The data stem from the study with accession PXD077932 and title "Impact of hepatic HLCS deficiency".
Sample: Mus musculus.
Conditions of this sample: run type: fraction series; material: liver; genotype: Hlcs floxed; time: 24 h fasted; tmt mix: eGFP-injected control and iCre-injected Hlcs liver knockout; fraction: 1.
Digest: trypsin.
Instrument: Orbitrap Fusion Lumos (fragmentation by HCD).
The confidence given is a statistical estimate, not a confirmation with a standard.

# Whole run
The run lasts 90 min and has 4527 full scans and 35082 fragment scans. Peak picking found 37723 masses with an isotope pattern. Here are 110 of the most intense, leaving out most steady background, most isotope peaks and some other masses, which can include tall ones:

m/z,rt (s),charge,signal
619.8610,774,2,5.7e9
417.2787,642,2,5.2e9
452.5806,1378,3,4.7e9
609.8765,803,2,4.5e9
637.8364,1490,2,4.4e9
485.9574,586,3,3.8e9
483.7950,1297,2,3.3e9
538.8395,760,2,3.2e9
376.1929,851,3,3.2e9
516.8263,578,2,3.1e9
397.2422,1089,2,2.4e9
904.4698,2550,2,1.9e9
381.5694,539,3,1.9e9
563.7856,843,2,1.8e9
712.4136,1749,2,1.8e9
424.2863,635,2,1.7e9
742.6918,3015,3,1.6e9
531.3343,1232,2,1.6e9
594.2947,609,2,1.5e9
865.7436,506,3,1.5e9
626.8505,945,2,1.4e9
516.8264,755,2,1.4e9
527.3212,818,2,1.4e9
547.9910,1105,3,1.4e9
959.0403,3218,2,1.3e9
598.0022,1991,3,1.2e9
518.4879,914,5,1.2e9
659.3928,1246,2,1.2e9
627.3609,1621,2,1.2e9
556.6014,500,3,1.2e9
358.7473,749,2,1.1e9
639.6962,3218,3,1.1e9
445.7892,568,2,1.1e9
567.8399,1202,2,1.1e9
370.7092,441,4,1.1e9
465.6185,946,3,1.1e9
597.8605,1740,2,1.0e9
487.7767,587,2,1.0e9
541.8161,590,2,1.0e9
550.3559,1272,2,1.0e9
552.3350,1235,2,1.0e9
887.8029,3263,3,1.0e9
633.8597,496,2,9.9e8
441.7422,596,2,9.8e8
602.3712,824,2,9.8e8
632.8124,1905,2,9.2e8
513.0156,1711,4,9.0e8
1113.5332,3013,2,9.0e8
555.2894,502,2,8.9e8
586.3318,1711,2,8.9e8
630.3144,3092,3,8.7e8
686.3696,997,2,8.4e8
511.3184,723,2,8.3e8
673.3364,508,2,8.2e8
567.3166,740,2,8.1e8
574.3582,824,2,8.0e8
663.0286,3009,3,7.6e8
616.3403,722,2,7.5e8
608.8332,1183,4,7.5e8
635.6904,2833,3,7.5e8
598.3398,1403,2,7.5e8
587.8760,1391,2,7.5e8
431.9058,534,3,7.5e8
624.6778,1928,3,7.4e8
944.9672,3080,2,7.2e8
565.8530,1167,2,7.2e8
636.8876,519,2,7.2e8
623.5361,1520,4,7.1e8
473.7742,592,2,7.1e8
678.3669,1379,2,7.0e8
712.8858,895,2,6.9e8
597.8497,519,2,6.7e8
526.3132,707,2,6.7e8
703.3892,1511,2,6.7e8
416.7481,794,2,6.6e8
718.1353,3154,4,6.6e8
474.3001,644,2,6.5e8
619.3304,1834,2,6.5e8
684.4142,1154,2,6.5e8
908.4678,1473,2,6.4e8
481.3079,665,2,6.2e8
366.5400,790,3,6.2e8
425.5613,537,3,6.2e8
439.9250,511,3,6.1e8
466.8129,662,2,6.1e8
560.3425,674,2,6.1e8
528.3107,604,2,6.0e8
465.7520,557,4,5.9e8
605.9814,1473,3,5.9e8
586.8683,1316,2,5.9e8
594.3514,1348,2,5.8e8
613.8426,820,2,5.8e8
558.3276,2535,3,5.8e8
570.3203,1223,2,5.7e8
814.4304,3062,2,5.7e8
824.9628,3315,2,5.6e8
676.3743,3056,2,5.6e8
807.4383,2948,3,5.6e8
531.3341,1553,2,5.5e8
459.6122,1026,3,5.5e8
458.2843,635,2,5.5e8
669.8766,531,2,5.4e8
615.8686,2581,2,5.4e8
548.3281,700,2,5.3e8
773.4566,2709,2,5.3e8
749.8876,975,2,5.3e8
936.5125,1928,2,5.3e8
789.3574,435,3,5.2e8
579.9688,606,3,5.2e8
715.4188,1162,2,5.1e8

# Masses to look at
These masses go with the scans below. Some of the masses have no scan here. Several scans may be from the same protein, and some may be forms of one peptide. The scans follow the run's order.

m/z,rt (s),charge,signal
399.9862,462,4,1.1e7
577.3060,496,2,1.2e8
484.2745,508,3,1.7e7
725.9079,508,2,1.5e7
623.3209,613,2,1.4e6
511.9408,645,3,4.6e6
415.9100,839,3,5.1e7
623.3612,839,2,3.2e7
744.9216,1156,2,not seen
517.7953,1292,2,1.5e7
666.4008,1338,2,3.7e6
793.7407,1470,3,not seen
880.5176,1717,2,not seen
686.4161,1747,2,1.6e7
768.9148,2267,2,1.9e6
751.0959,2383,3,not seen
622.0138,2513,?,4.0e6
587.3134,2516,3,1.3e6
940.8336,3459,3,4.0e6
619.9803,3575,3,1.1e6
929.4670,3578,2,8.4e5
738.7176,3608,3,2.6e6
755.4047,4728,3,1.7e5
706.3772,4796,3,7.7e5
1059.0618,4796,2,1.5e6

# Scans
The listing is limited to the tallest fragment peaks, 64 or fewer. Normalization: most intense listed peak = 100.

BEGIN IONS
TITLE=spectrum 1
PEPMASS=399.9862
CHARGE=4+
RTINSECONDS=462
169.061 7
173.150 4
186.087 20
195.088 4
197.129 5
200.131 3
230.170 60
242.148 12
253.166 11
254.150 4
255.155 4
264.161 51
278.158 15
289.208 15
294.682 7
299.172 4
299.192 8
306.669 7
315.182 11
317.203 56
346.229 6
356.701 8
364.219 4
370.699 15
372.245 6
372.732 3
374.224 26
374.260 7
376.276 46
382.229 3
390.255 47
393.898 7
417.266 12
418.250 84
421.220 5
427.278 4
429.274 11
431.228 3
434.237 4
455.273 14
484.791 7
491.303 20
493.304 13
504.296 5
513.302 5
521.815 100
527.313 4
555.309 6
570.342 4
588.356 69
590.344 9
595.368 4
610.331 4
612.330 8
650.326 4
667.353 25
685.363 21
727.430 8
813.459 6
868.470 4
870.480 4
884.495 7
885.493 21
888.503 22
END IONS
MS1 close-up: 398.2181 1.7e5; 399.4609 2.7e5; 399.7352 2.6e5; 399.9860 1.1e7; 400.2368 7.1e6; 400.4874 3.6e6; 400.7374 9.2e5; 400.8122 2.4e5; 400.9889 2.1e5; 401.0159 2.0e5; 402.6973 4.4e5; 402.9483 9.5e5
Ion assignments:
ion	m/z
int. GQ	186.09
int. HG	195.09
cleaved tag	230.17
b3^2	278.16
a1	289.21
y3^2	294.68
int. GQL	299.17
b4^2	306.67
b1	317.20
y4-NH3^2	364.22
b5^2	370.70
y4^2	372.73
y1	376.28
a2	390.26
y8^3	393.90
b2	418.25
y5^2	429.27
int. GQLR	455.27
y6-NH3^2	484.79
y2	491.30
y6^2	493.30
y7-NH3^2	513.30
y7^2	521.82
a3	527.31
b3	555.31
y3-H2O	570.34
y3	588.36
y8^2	590.34
b4	612.33
y4-NH3	727.43
Top hit: [TMT6plex]-STHGQLRPDK[TMT6plex] 0.99
From: Deubiquitinating protein VCPIP1 (Vcpip1, Q8CDG3)

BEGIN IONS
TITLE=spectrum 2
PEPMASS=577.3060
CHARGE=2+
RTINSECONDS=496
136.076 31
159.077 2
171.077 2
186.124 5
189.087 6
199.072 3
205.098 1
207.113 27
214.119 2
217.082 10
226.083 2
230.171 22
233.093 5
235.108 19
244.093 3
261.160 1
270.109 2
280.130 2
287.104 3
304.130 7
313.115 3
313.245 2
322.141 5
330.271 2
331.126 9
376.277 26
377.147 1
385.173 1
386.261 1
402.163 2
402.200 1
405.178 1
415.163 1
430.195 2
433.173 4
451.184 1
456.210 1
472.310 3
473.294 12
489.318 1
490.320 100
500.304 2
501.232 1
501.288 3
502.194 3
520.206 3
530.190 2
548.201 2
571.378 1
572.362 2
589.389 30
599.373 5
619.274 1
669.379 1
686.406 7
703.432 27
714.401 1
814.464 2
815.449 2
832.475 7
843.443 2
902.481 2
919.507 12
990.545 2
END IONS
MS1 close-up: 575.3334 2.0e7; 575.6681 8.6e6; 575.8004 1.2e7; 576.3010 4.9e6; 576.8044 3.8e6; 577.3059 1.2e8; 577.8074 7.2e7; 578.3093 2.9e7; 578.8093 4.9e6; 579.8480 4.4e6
Ion assignments:
ion	m/z
Imm-Y	136.08
int. AS	159.08
int. NV-CO	186.12
int. SE-CO	189.09
int. SE-H2O	199.07
a2	207.11
int. NV	214.12
int. SE	217.08
int. EN-H2O	226.08
cleaved tag	230.17
b2	235.11
int. EN	244.09
b3-H2O	304.13
int. SEN-H2O	313.12
b3	322.14
int. SEN	331.13
y1	376.28
int. ASEN	402.16
int. SENV	430.20
b4-H2O	433.17
b4	451.18
y2-H2O	472.31
y2-NH3	473.29
y2	490.32
b5-NH3	548.20
y3-H2O	571.38
y3-NH3	572.36
y3	589.39
y4-NH3	686.41
y4	703.43
y5-H2O	814.46
y5-NH3	815.45
y5	832.48
y6-NH3	902.48
y6	919.51
y7	990.55
Top hit: YASENVNK[TMT6plex] 0.99
From: Ras-related protein Rab-1B (Rab1b, Q9D1G1) (or a close relative)

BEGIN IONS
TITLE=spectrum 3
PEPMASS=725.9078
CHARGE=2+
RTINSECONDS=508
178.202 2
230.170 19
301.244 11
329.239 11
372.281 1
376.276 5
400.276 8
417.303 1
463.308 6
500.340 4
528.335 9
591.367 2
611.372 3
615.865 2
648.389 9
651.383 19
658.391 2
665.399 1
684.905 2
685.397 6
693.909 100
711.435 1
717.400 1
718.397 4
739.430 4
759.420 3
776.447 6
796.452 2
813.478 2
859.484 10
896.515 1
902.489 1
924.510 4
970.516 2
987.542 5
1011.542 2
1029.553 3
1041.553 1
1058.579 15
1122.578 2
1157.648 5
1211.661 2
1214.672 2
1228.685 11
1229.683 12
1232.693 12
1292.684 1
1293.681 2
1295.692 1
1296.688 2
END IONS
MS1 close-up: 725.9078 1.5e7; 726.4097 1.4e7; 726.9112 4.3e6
Ion assignments:
ion	m/z
cleaved tag	230.17
a1	301.24
b1	329.24
a2	372.28
y1	376.28
b2	400.28
y2	463.31
a3	500.34
b3	528.34
y3	591.37
b4-CH4SO	611.37
y4	648.39
p-CH4SO^2	693.91
p-NH3^2	717.40
b5-CH4SO	739.43
y5-NH3	759.42
y5	776.45
b6-CH4SO	796.45
y6-CH4SO	859.48
b7-CH4SO	924.51
y7-CH4SO	987.54
b8-CH4SO	1011.54
y8-CH4SO	1058.58
y8	1122.58
Top hit: [TMT6plex]-VAQM[Oxidation]QGQSK[TMT6plex] 0.99
From: Cytochrome P450 7B1 (Cyp7b1, Q60991)

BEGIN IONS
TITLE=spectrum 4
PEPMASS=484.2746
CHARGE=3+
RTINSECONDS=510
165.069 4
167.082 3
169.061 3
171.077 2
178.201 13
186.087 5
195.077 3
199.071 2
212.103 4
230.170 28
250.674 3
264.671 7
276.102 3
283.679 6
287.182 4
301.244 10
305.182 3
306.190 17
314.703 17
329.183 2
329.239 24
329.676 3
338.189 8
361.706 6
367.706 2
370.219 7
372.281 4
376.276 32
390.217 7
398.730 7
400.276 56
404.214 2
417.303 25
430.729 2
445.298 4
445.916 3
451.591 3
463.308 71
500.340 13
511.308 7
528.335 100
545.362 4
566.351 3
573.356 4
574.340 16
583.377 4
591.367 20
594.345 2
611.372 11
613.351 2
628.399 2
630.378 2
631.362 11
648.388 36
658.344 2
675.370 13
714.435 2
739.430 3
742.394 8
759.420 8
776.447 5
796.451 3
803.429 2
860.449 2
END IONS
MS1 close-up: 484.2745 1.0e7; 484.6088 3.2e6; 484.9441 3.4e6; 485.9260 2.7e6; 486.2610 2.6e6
Same neutral mass as scan 3, in a different charge state and at about the same time. Recurring here: that scan's b1, b2, b3, y1, y2, y3, y4 and y5.
Ion assignments:
ion	m/z
int. QG	186.09
cleaved tag	230.17
int. QM[Oxidation]	276.10
y3-H2O^2	287.18
a1	301.24
b1	329.24
a2	372.28
y1	376.28
b2	400.28
y2-H2O	445.30
y2	463.31
a3	500.34
b3-NH3	511.31
b3	528.34
y3-H2O	573.36
y3-NH3	574.34
y3	591.37
b4-CH4SO	611.37
y4-H2O	630.38
y4-NH3	631.36
y4	648.39
b4-NH3	658.34
b4	675.37
b5-CH4SO	739.43
y5-NH3	759.42
y5	776.45
b6-CH4SO	796.45
b5	803.43
b6	860.45
Top hit: [TMT6plex]-VAQM[Oxidation]QGQSK[TMT6plex] 0.99
From: Cytochrome P450 7B1 (Cyp7b1, Q60991)

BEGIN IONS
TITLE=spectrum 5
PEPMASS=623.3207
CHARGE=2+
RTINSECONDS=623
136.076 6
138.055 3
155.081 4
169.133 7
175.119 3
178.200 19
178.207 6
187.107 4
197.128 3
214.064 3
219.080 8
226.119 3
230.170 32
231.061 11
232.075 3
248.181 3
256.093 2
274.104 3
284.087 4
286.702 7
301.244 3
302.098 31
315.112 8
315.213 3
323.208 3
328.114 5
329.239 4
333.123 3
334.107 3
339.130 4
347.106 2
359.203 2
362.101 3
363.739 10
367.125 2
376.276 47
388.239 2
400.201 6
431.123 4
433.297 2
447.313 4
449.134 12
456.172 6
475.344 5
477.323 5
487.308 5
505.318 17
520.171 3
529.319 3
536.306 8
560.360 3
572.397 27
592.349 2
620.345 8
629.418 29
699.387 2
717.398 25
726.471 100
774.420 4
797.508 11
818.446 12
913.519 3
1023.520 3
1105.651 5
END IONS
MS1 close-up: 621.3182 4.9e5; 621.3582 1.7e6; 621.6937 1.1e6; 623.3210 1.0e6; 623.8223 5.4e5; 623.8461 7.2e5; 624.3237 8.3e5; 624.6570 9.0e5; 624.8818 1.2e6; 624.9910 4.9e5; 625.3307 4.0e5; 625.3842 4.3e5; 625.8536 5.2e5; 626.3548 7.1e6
Ion assignments:
ion	m/z
int. PG	155.08
int. PV-CO	169.13
int. PV	197.13
int. AM[Oxidation]	219.08
int. APG	226.12
cleaved tag	230.17
b2	231.06
a3	274.10
b3-H2O	284.09
b3	302.10
int. DAM[Oxidation]	334.11
y5^2	363.74
y1	376.28
b4-H2O	431.12
b4	449.13
b5-CH4SO	456.17
y2	475.34
b5	520.17
y3	572.40
y4	629.42
y5	726.47
y6	797.51
Top hit: DDAM[Oxidation]APGPVK[TMT6plex] 0.99
From: Protein diaphanous homolog 1 (Diaph1, O08808)

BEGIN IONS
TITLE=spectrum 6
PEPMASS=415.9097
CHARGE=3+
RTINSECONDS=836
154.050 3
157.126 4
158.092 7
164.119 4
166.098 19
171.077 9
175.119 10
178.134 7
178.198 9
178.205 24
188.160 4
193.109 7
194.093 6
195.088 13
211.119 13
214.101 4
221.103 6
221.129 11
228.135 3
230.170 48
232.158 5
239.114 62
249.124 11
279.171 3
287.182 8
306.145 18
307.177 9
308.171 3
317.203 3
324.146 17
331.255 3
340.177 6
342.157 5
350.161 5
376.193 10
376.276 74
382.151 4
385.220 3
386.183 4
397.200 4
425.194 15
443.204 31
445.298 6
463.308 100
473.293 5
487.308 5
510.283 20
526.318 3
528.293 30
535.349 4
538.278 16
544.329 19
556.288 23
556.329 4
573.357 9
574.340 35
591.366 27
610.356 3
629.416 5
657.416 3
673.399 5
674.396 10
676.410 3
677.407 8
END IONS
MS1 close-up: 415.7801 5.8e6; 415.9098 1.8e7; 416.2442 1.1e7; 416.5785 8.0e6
Ion assignments:
ion	m/z
a2	211.12
b2-H2O	221.10
int. TF-CO	221.13
int. VQ	228.14
cleaved tag	230.17
y2^2	232.16
b2	239.11
int. TF	249.12
y3-H2O^2	287.18
int. TFG	306.15
y1	376.28
b3	386.18
b4-H2O	425.19
b4	443.20
y2-H2O	445.30
y2	463.31
a5	528.29
b5-H2O	538.28
b5	556.29
y3-H2O	573.36
y3-NH3	574.34
y3	591.37
Top hit: HTFGLVQSK[TMT6plex] 0.99
From: Transmembrane protein 205 (Tmem205, Q91XE8)

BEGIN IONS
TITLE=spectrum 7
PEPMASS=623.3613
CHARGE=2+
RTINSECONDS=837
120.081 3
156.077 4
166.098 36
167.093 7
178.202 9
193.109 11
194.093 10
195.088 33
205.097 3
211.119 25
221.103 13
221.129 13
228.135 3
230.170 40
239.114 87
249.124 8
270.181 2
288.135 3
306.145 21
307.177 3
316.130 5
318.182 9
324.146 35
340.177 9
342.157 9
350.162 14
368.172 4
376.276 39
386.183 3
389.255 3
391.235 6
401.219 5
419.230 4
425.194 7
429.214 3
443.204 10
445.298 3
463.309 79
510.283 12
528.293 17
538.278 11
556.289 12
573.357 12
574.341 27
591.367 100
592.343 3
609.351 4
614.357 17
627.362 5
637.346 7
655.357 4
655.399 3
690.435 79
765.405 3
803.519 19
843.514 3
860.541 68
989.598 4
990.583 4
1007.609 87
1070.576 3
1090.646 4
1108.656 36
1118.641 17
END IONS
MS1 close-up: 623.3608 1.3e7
Same neutral mass as scan 6, at another charge and at about the same time. Shared peaks include scan 6's b2, b3, b4, b5, y1, y2 and y3.
Ion assignments:
ion	m/z
Imm-F	120.08
int. FG	205.10
a2	211.12
b2-H2O	221.10
int. TF-CO	221.13
int. VQ	228.14
cleaved tag	230.17
b2	239.11
int. TF	249.12
int. GLV	270.18
int. TFG-H2O	288.14
int. TFG	306.15
int. FGL	318.18
b3-H2O	368.17
y1	376.28
b3	386.18
int. TFGL	419.23
b4-H2O	425.19
b4	443.20
y2-H2O	445.30
y2	463.31
a5	528.29
b5-H2O	538.28
b5	556.29
y3-H2O	573.36
y3-NH3	574.34
y3	591.37
p-H2O^2	614.36
a6	627.36
b6-H2O	637.35
b6	655.36
y4	690.44
b7-H2O	765.41
y5	803.52
y6-NH3	843.51
y6	860.54
y7-H2O	989.60
y7-NH3	990.58
y7	1007.61
y8-H2O	1090.65
y8	1108.66
Top hit: HTFGLVQSK[TMT6plex] 0.99
From: Transmembrane protein 205 (Tmem205, Q91XE8)

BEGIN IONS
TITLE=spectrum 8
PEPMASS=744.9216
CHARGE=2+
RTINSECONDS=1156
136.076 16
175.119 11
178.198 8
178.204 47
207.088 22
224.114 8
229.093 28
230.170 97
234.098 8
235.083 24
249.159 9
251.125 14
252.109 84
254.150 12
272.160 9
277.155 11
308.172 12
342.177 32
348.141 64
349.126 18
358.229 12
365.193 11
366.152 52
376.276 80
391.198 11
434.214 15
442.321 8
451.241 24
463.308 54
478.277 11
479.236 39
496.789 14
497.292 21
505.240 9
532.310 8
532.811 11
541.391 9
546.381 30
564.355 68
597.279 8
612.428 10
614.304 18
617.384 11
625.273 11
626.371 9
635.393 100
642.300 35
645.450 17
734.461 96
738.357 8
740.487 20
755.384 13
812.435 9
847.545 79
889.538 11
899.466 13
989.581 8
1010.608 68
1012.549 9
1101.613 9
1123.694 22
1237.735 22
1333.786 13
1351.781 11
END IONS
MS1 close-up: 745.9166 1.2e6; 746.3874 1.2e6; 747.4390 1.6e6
Ion assignments:
ion	m/z
Imm-Y	136.08
a2	224.11
int. NN	229.09
cleaved tag	230.17
b2-H2O	234.10
b2-NH3	235.08
int. LY-CO	249.16
b2	252.11
int. VAT-H2O	254.15
int. VAT	272.16
int. LY	277.16
int. NNL	342.18
b3-H2O	348.14
b3-NH3	349.13
b3	366.15
y1	376.28
int. NLY	391.20
a4	451.24
y2	463.31
b4	479.24
y7-NH3^2	497.29
int. NNLY	505.24
y3	564.36
a5	614.30
y4-H2O	617.38
b5-NH3	625.27
y4	635.39
b5	642.30
y5	734.46
b6-NH3	738.36
b6	755.38
y6	847.55
y7	1010.61
y8	1123.69
y9	1237.74
y10	1351.78
Top hit: HNNLYLVATSK[TMT6plex] 0.99
From: AP-1 complex subunit mu-1 (Ap1m1, P35585)

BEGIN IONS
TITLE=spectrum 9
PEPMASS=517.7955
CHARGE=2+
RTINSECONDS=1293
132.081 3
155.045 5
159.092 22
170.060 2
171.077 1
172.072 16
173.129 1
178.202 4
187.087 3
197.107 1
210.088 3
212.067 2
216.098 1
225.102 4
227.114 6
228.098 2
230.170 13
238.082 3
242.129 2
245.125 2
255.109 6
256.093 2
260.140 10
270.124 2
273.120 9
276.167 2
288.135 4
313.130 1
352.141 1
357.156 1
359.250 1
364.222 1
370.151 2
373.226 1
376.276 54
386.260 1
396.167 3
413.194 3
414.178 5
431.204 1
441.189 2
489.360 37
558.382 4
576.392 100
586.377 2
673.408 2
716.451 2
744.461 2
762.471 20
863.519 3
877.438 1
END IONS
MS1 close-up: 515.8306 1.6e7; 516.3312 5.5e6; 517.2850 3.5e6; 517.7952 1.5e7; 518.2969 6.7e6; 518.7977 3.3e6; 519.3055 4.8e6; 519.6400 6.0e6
Ion assignments: -
Top hit: no peptide assigned

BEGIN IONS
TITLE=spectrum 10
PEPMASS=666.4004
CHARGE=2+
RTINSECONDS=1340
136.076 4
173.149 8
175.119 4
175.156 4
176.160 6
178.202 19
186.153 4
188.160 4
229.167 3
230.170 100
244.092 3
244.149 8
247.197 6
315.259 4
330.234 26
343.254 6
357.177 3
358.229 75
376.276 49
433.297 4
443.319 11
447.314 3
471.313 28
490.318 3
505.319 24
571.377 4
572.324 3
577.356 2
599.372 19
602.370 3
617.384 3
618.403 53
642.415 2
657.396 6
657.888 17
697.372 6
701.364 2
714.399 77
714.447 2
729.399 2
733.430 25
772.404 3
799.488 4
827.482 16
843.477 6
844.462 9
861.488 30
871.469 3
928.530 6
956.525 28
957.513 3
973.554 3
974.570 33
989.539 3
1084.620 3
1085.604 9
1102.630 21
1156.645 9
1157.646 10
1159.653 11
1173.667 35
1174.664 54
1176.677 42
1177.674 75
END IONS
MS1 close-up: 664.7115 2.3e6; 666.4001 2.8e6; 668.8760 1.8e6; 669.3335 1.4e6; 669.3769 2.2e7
Ion assignments:
ion	m/z
cleaved tag	230.17
int. QD	244.09
a1	330.23
int. IQD	357.18
b1	358.23
y1	376.28
a2	443.32
b2	471.31
y2	505.32
a3	571.38
b3	599.37
y3	618.40
p-H2O^2	657.40
p-NH3^2	657.89
b4-NH3	697.37
b4	714.40
y4	733.43
a5	799.49
b5	827.48
y5-H2O	843.48
y5-NH3	844.46
y5	861.49
a6	928.53
b6	956.53
y6	974.57
Top hit: [TMT6plex]-QIQDLEK[TMT6plex] 0.95
From: Intermembrane lipid transfer protein VPS13C (Vps13c, Q8BX70)

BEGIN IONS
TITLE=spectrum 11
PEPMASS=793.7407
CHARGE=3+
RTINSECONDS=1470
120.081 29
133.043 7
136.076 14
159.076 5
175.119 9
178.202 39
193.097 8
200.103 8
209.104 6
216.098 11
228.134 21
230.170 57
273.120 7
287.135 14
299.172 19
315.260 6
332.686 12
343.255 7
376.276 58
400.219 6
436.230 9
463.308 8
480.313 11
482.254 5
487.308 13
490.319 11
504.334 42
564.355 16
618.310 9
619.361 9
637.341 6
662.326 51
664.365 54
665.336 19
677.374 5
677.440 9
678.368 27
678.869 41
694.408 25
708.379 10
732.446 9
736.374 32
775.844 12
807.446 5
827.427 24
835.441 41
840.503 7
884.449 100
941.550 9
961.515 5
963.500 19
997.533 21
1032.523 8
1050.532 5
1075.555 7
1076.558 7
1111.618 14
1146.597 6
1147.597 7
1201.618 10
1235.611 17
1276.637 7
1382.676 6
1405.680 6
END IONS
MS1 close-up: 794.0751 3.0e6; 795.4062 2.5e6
Ion assignments:
ion	m/z
Imm-F	120.08
Imm-C(cam)	133.04
Imm-Y	136.08
b2	159.08
int. AQ	200.10
int. HA	209.10
int. QS	216.10
int. VQ	228.13
cleaved tag	230.17
int. SQG	273.12
b3	287.14
int. AVQ	299.17
y3^2	332.69
y1	376.28
b4	400.22
int. QHAV	436.23
b9^2	482.25
y2-NH3	487.31
y2	504.33
b12^2	618.31
a6	637.34
y3	664.37
b6	665.34
a7	708.38
b7	736.37
a8	807.45
y4	827.43
b8	835.44
y5	884.45
b9	963.50
y6	997.53
b10-H2O	1032.52
b10	1050.53
y18^2	1146.60
y8	1201.62
b12	1235.61
b13	1382.68
Top hit: SAQLQHAVQSQGFIGYC[Carbamidomethyl]QK[TMT6plex] 0.99
From: Protein transport protein Sec31A (Sec31a, Q3UPL0)

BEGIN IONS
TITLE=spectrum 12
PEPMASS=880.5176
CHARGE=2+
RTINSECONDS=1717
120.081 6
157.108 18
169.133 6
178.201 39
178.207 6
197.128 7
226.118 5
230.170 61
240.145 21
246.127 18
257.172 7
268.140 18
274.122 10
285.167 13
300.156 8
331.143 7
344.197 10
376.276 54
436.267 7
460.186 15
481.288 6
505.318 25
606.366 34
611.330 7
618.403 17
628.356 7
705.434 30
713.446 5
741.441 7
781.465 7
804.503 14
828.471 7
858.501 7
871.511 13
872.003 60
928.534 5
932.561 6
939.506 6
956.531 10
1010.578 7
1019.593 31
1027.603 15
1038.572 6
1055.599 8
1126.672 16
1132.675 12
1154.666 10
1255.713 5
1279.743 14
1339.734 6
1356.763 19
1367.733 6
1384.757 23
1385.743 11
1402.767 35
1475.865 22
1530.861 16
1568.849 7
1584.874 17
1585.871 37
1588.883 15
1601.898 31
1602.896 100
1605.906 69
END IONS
Ion assignments:
ion	m/z
Imm-F	120.08
int. PV-CO	169.13
int. PV	197.13
int. QP	226.12
cleaved tag	230.17
a2	257.17
b2-NH3	268.14
b2	285.17
int. PVF	344.20
y1	376.28
b4	481.29
y2	505.32
y3	606.37
b5-NH3	611.33
b5	628.36
y4	705.43
a6	713.45
b6	741.44
y5	804.50
b7	828.47
p-H2O^2	871.51
p-NH3^2	872.00
a8	928.53
y6	932.56
b8-NH3	939.51
b8	956.53
y7	1019.59
a9	1027.60
b9-NH3	1038.57
b9	1055.60
a10	1126.67
y8	1132.68
b10	1154.67
b11	1255.71
y9	1279.74
a12	1356.76
b12-NH3	1367.73
b12	1384.76
y11	1475.87
Top hit: RQPVFISQVVTEK[TMT6plex] 0.99
From: Protein transport protein Sec31A (Sec31a, Q3UPL0)

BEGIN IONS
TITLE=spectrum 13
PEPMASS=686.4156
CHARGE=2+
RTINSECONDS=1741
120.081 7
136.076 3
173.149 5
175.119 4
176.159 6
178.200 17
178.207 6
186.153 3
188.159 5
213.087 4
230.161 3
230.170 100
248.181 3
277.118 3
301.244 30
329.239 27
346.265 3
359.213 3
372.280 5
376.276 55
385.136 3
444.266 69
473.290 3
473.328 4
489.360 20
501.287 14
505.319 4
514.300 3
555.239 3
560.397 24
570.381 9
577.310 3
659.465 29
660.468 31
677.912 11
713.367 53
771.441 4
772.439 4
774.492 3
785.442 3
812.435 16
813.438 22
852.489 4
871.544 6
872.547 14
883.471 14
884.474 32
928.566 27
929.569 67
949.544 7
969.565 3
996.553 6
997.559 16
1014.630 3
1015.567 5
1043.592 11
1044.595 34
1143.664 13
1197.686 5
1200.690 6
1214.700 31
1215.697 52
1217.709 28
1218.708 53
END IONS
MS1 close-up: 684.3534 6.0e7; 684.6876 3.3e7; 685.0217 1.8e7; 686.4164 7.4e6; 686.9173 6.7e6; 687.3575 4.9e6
Ion assignments:
ion	m/z
cleaved tag	230.17
a1	301.24
b1	329.24
y1	376.28
int. DGPD	385.14
b2	444.27
a3	473.29
y2	489.36
b3	501.29
y3	560.40
y4	659.47
b5	713.37
y5	774.49
b6	812.44
y6	871.54
b7	883.47
y7	928.57
b8	996.55
y8	1043.59
Top hit: [TMT6plex]-VDGPDVALK[TMT6plex] 0.99
From: Protein transport protein Sec31A (Sec31a, Q3UPL0)

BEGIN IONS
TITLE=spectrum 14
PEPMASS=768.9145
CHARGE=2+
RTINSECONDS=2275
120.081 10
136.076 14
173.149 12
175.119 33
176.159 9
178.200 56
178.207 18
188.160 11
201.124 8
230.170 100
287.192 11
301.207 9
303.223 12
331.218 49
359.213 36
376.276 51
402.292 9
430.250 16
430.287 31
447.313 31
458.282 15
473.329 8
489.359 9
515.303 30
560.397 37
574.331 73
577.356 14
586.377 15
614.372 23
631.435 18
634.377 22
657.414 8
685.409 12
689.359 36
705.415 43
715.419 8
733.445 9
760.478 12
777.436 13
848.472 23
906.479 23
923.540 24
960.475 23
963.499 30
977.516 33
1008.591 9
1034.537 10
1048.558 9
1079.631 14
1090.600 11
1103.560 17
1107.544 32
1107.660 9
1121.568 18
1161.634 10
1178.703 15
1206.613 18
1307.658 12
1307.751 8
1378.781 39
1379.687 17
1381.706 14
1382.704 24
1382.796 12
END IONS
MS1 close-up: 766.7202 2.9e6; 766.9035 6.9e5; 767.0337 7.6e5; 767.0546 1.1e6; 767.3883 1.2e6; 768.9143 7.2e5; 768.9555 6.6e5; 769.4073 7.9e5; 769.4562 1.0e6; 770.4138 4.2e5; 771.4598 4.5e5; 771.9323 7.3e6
Ion assignments:
ion	m/z
Imm-F	120.08
y1	175.12
cleaved tag	230.17
a1	303.22
b1	331.22
a2	402.29
b2	430.29
y5	574.33
b3	577.36
b4	634.38
y6	689.36
b5	733.45
b6	848.47
y9	960.48
b7	963.50
b8	1034.54
b9-H2O	1103.56
y10	1107.54
b9	1121.57
y11	1206.61
Top hit: [TMT6plex]-TVFGVDDASLQR 0.99
From: Interferon inducible GTPase 1C (Iigp1c, Q3UED7)

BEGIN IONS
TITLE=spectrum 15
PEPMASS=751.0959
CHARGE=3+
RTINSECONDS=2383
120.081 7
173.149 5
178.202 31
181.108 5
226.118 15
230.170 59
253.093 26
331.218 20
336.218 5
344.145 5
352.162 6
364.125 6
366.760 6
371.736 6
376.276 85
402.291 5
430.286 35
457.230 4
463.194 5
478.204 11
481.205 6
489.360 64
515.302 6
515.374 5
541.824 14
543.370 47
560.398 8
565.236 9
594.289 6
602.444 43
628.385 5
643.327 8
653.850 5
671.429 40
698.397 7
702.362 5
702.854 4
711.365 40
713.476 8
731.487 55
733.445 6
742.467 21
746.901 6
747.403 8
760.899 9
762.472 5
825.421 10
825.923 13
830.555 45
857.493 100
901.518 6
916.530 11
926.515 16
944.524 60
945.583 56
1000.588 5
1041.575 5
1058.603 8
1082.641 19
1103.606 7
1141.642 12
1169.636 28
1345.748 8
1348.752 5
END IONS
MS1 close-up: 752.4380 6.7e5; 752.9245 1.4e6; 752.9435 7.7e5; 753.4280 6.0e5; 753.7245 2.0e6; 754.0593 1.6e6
Ion assignments:
ion	m/z
int. PQ	226.12
cleaved tag	230.17
int. HD	253.09
b1	331.22
int. DVE	344.15
int. HDV	352.16
y1	376.28
a2	402.29
b2	430.29
int. DVEI	457.23
int. PQHD	478.20
int. HDVE	481.21
y2	489.36
a3	515.37
y7^2	541.82
b3	543.37
y3	602.44
b10^2	653.85
b4	671.43
b11-H2O^2	702.36
b11-NH3^2	702.85
b11^2	711.37
y4-H2O	713.48
y4	731.49
b5	742.47
y11-NH3^2	746.90
y11-NH3^2+i	747.40
b12^2	760.90
b13^2	825.42
b13^2+i	825.92
y5	830.56
b6	857.49
a7	916.53
b7-H2O	926.52
b7	944.52
y6	945.58
b8	1041.58
y7	1082.64
a9	1141.64
b9	1169.64
Top hit: [TMT6plex]-TVLQADSPQHDVEILK[TMT6plex] 0.99
From: Intermembrane lipid transfer protein VPS13C (Vps13c, Q8BX70)

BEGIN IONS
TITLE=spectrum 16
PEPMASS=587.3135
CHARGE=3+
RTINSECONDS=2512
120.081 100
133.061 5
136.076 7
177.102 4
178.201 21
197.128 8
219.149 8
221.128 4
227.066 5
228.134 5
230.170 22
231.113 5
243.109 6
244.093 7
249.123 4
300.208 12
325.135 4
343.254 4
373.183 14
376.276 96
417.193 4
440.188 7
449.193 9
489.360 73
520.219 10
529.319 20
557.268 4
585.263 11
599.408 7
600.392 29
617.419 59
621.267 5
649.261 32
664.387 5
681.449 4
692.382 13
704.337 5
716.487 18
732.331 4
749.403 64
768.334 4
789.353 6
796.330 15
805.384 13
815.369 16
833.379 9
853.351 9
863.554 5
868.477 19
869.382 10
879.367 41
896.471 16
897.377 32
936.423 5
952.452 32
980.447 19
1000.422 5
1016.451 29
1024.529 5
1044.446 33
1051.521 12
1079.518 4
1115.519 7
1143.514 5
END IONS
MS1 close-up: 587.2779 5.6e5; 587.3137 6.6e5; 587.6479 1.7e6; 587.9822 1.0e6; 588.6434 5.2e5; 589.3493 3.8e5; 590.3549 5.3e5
Ion assignments:
ion	m/z
Imm-F	120.08
int. FT-CO	221.13
int. VQ	228.13
cleaved tag	230.17
int. FT-H2O	231.11
int. FT	249.12
b5^2	325.14
b3	373.18
y1	376.28
b7-H2O^2	440.19
b7^2	449.19
y2	489.36
b4	520.22
b5-CH4SO	585.26
y3-H2O	599.41
y3-NH3	600.39
y3	617.42
a5	621.27
b5	649.26
y4	716.49
b6-CH4SO	732.33
a6	768.33
b6	796.33
b7-CH4SO	833.38
y5	863.55
a7	869.38
b7-H2O	879.37
b7	897.38
b8-CH4SO	980.45
a8	1016.45
b8	1044.45
b9-CH4SO	1079.52
a9	1115.52
b9	1143.51
Top hit: RTDM[Oxidation]EFTFVQLK[TMT6plex] 0.99

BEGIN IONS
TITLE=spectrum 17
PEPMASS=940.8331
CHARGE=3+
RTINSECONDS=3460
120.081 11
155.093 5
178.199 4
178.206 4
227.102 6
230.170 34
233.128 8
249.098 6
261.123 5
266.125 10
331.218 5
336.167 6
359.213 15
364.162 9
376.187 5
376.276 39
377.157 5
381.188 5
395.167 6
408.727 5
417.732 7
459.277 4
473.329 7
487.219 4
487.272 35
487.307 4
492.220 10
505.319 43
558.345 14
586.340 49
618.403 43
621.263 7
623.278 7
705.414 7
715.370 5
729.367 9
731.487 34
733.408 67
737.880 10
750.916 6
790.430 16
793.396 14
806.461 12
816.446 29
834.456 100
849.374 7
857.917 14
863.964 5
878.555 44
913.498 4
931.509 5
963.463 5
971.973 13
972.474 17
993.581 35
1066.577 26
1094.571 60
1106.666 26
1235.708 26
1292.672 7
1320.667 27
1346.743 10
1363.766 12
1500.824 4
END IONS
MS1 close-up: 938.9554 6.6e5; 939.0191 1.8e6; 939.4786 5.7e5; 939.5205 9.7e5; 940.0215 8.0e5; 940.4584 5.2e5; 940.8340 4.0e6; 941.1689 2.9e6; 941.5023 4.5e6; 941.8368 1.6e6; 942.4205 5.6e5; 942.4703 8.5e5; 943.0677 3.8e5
Ion assignments:
ion	m/z
Imm-F	120.08
int. PE	227.10
cleaved tag	230.17
int. PY-CO	233.13
int. PY	261.12
int. HQ	266.13
a1	331.22
b1	359.21
int. PEH	364.16
int. LDF	376.19
y1	376.28
int. EHQ-H2O	377.16
int. EHQ	395.17
a2	459.28
int. PYPE	487.22
b2	487.27
y2-H2O	487.31
int. PEHQ	492.22
y2	505.32
a3	558.35
b3	586.34
y3	618.40
int. PEHQE	621.26
a4	705.41
b10^2	729.37
y4	731.49
b4	733.41
y10^2	750.92
b11^2	793.40
a5	806.46
b5-H2O	816.45
b5	834.46
b12^2	857.92
y12^2	863.96
y5	878.56
b6-H2O	913.50
b6	931.51
b14-NH3^2	963.46
b14^2	971.97
b14^2+i	972.47
y6	993.58
a7	1066.58
b7	1094.57
y7	1106.67
y8	1235.71
a9	1292.67
b9	1320.67
y9-NH3	1346.74
y9	1363.77
y10	1500.82
Top hit: [TMT6plex]-EQVFTPYPEHQELDFLIEK[TMT6plex] 0.99
From: FAST kinase domain-containing protein 4 (Tbrg4, Q91YM4)

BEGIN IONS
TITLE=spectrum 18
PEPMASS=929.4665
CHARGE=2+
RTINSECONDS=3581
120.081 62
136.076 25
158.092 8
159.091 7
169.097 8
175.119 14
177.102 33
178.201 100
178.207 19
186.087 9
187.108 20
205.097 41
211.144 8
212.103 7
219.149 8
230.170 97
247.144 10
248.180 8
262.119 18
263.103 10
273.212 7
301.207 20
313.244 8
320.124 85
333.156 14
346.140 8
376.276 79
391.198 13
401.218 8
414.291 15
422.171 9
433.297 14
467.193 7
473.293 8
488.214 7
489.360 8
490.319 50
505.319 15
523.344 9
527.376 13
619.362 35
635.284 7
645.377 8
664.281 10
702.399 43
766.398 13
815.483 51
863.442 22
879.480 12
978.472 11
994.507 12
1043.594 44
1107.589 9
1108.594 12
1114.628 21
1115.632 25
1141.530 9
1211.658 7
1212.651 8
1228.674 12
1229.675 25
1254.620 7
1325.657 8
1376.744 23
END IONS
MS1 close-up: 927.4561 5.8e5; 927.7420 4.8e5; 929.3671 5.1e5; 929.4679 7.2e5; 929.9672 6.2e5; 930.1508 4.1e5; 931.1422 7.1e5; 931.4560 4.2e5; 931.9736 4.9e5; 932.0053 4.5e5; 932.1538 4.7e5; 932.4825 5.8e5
Ion assignments:
ion	m/z
Imm-F	120.08
a2	177.10
b2	205.10
cleaved tag	230.17
b3	320.12
int. FNA	333.16
y1	376.28
y2-NH3	473.29
y2	490.32
y3	619.36
y4-CH4SO	702.40
y4	766.40
y5-CH4SO	815.48
y5	879.48
y6	994.51
y7-CH4SO	1043.59
y7	1107.59
y7+i	1108.59
y8-CH4SO	1114.63
y8-CH4SO+i	1115.63
y9-CH4SO	1228.67
Top hit: GFDVFNALDLM[Oxidation]ENK[TMT6plex] 0.98
From: Glycylpeptide N-tetradecanoyltransferase 1 (Nmt1, O70310) (or a close relative)

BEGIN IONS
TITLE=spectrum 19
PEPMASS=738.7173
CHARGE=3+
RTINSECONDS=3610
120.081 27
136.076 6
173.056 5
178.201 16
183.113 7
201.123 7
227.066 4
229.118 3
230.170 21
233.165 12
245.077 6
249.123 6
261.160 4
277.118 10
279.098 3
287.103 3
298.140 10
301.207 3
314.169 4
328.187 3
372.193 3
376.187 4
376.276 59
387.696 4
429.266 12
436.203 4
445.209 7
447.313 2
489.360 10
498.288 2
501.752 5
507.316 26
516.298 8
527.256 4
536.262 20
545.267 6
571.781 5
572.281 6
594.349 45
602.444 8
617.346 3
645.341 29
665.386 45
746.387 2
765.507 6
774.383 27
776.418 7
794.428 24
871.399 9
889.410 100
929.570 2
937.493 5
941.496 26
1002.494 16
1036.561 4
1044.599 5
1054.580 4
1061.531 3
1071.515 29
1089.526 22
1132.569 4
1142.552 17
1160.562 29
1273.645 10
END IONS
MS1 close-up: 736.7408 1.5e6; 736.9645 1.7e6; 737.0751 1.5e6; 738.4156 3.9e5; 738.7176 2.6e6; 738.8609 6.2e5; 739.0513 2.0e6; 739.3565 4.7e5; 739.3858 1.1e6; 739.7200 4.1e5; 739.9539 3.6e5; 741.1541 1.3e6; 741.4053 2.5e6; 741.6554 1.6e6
Ion assignments:
ion	m/z
Imm-F	120.08
int. LS-H2O	183.11
int. LS	201.12
int. ED-H2O	227.07
int. DL	229.12
cleaved tag	230.17
int. LF-CO	233.17
int. ED	245.08
int. FE-CO	249.12
int. LF	261.16
int. FE	277.12
b1	301.21
y1	376.28
b2	429.27
b3-H2O	498.29
y2	507.32
b3	516.30
y3	594.35
a4	617.35
b4	645.34
y4	665.39
a5	746.39
b5	774.38
y5-H2O	776.42
y5	794.43
b6-H2O	871.40
b6	889.41
y6	941.50
b7	1002.49
y7-H2O	1036.56
y7	1054.58
a8	1061.53
b8-H2O	1071.52
b8	1089.53
a9	1132.57
b9-H2O	1142.55
b9	1160.56
b10	1273.65
Top hit: [TMT6plex]-AQSEEDLSALFEASMK[TMT6plex] 0.99
From: Hydroxyacid-oxoacid transhydrogenase, mitochondrial (Adhfe1, Q8R0N6)

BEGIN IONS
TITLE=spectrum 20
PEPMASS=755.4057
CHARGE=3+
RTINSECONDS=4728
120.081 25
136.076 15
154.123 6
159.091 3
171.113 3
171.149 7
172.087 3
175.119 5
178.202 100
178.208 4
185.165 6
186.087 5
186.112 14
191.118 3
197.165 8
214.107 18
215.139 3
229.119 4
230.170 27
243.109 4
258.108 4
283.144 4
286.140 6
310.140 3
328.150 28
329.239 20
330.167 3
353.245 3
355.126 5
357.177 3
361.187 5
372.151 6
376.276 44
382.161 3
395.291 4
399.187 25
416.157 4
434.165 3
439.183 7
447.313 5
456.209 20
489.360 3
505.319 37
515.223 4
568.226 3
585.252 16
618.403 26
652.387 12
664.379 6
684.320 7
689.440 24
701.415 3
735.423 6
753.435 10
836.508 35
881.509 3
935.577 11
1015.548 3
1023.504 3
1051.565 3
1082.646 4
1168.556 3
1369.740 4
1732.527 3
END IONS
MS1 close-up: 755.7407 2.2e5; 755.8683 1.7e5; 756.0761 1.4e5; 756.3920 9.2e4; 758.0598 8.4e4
Ion assignments: -
Top hit: unassigned

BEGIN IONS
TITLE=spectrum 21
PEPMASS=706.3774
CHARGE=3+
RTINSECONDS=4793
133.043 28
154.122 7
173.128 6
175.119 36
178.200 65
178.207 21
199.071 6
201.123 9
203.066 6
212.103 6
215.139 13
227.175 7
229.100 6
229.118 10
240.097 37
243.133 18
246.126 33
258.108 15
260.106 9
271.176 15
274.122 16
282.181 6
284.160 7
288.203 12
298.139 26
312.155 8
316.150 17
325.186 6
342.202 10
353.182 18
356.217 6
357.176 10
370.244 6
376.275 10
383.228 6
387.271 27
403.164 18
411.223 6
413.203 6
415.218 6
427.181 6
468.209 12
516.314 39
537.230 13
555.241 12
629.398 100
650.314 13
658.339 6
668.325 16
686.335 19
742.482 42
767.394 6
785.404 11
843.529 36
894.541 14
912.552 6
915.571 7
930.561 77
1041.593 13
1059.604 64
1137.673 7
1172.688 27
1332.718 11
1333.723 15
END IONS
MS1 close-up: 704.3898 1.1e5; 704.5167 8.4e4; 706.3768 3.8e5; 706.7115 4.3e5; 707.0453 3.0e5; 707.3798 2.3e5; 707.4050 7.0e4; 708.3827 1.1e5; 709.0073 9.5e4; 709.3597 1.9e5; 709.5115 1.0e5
Ion assignments:
ion	m/z
Imm-C(cam)	133.04
int. SL-CO	173.13
y1	175.12
int. SL	201.12
int. DS	203.07
int. TI	215.14
int. IL	227.18
int. LD	229.12
b2-H2O	240.10
int. LE	243.13
int. C[Carbamidomethyl]L-CO	246.13
b2	258.11
int. VC[Carbamidomethyl]	260.11
y2-NH3	271.18
int. C[Carbamidomethyl]L	274.12
y2	288.20
int. LDS-H2O	298.14
int. LDS	316.15
int. LEV	342.20
b3-H2O	353.18
int. ILE	356.22
int. QLD	357.18
y3-NH3	370.24
y3	387.27
int. C[Carbamidomethyl]LE	403.16
int. DSLV	415.22
b4-H2O	468.21
y4	516.31
b5-H2O	555.24
y5	629.40
a6	658.34
b6-H2O	668.33
b6	686.34
y6	742.48
b7-H2O	767.39
b7	785.40
y7	843.53
y8-H2O	912.55
y8	930.56
y9-H2O	1041.59
y9	1059.60
y10	1172.69
y11	1332.72
y11+i	1333.72
Top hit: EQLDSLVC[Carbamidomethyl]LESTILEVLR 0.99
From: Cytochrome P450 7B1 (Cyp7b1, Q60991)

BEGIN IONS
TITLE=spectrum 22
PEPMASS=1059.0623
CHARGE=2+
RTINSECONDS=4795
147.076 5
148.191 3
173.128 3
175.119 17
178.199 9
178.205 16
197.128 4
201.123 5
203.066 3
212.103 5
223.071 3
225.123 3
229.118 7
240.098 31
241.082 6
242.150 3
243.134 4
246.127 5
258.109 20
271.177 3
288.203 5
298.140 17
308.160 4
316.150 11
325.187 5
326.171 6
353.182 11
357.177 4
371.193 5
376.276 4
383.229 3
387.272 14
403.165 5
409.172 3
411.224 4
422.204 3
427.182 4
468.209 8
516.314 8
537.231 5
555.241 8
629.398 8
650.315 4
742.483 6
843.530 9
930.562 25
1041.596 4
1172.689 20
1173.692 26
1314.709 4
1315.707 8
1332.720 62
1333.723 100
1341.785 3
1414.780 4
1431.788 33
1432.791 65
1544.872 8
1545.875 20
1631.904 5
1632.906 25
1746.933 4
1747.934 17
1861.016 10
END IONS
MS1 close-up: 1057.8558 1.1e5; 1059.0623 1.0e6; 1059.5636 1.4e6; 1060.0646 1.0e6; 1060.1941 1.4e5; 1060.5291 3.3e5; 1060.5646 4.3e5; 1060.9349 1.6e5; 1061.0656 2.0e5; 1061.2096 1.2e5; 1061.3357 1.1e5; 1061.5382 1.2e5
Same neutral mass as scan 21, in a different charge state and at about the same time. Shared peaks include scan 21's y3, y4, y5, y6, y7, y8, y10 and y11.
Ion assignments:
ion	m/z
int. SL-CO	173.13
y1	175.12
int. SL	201.12
int. DS	203.07
int. LE-H2O	225.12
int. LD	229.12
b2-H2O	240.10
b2-NH3	241.08
int. QL	242.15
int. LE	243.13
b2	258.11
y2-NH3	271.18
y2	288.20
int. LDS-H2O	298.14
int. LDS	316.15
b3-H2O	353.18
int. QLD	357.18
b3	371.19
y3	387.27
int. C[Carbamidomethyl]LE	403.17
b4-H2O	468.21
y4	516.31
b5-H2O	555.24
y5	629.40
y6	742.48
y7	843.53
y8	930.56
y9-H2O	1041.60
y10	1172.69
y10+i	1173.69
y11-H2O	1314.71
y11	1332.72
y11+i	1333.72
y12	1431.79
y13	1544.87
y14	1631.90
y15	1746.93
Top hit: EQLDSLVC[Carbamidomethyl]LESTILEVLR 0.99
From: Cytochrome P450 7B1 (Cyp7b1, Q60991)

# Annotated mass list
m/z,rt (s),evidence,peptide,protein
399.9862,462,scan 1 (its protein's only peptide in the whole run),[TMT6plex]-STHGQLRPDK[TMT6plex],Vcpip1 (rests on one peptide)
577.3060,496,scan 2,YASENVNK[TMT6plex],Rab1b (or a close relative)
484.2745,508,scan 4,[TMT6plex]-VAQM[Oxidation]QGQSK[TMT6plex],Cyp7b1
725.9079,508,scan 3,[TMT6plex]-VAQM[Oxidation]QGQSK[TMT6plex],Cyp7b1
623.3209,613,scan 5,DDAM[Oxidation]APGPVK[TMT6plex],Diaph1
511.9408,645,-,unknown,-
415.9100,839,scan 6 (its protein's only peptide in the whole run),HTFGLVQSK[TMT6plex],Tmem205 (rests on one peptide)
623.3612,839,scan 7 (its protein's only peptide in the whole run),HTFGLVQSK[TMT6plex],Tmem205 (rests on one peptide)
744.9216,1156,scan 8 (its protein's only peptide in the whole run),HNNLYLVATSK[TMT6plex],Ap1m1 (rests on one peptide)
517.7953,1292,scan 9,unknown,-
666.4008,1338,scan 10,[TMT6plex]-QIQDLEK[TMT6plex],Vps13c
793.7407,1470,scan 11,SAQLQHAVQSQGFIGYC[Carbamidomethyl]QK[TMT6plex],Sec31a
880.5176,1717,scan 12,RQPVFISQVVTEK[TMT6plex],Sec31a
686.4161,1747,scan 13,[TMT6plex]-VDGPDVALK[TMT6plex],Sec31a
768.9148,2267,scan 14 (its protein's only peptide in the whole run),[TMT6plex]-TVFGVDDASLQR,Iigp1c (rests on one peptide)
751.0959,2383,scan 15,[TMT6plex]-TVLQADSPQHDVEILK[TMT6plex],Vps13c
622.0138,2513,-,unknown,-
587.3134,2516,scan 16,RTDM[Oxidation]EFTFVQLK[TMT6plex],-
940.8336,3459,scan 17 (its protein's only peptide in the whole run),[TMT6plex]-EQVFTPYPEHQELDFLIEK[TMT6plex],Tbrg4 (rests on one peptide)
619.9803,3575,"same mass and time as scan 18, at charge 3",GFDVFNALDLM[Oxidation]ENK[TMT6plex],Nmt1 (or a close relative)
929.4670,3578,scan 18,GFDVFNALDLM[Oxidation]ENK[TMT6plex],Nmt1 (or a close relative)
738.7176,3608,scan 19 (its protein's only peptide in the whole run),[TMT6plex]-AQSEEDLSALFEASMK[TMT6plex],Adhfe1 (rests on one peptide)
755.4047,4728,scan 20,unknown,-
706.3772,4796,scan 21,EQLDSLVC[Carbamidomethyl]LESTILEVLR,Cyp7b1
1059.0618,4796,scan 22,EQLDSLVC[Carbamidomethyl]LESTILEVLR,Cyp7b1

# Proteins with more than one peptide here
- Scans 3, 4, 21 and 22: 2 peptides of Cytochrome P450 7B1 (Cyp7b1, Q60991). These scans cover residues 252-260 and 342-359 of its 507 residues.
- Scans 10 and 15: 2 peptides of Intermembrane lipid transfer protein VPS13C (Vps13c, Q8BX70). These scans cover residues 428-434 and 1816-1831 of its 3748 residues.
- Scans 11, 12 and 13: 3 peptides of Protein transport protein Sec31A (Sec31a, Q3UPL0). These scans cover residues 423-435, 441-459 and 510-518 of its 1230 residues.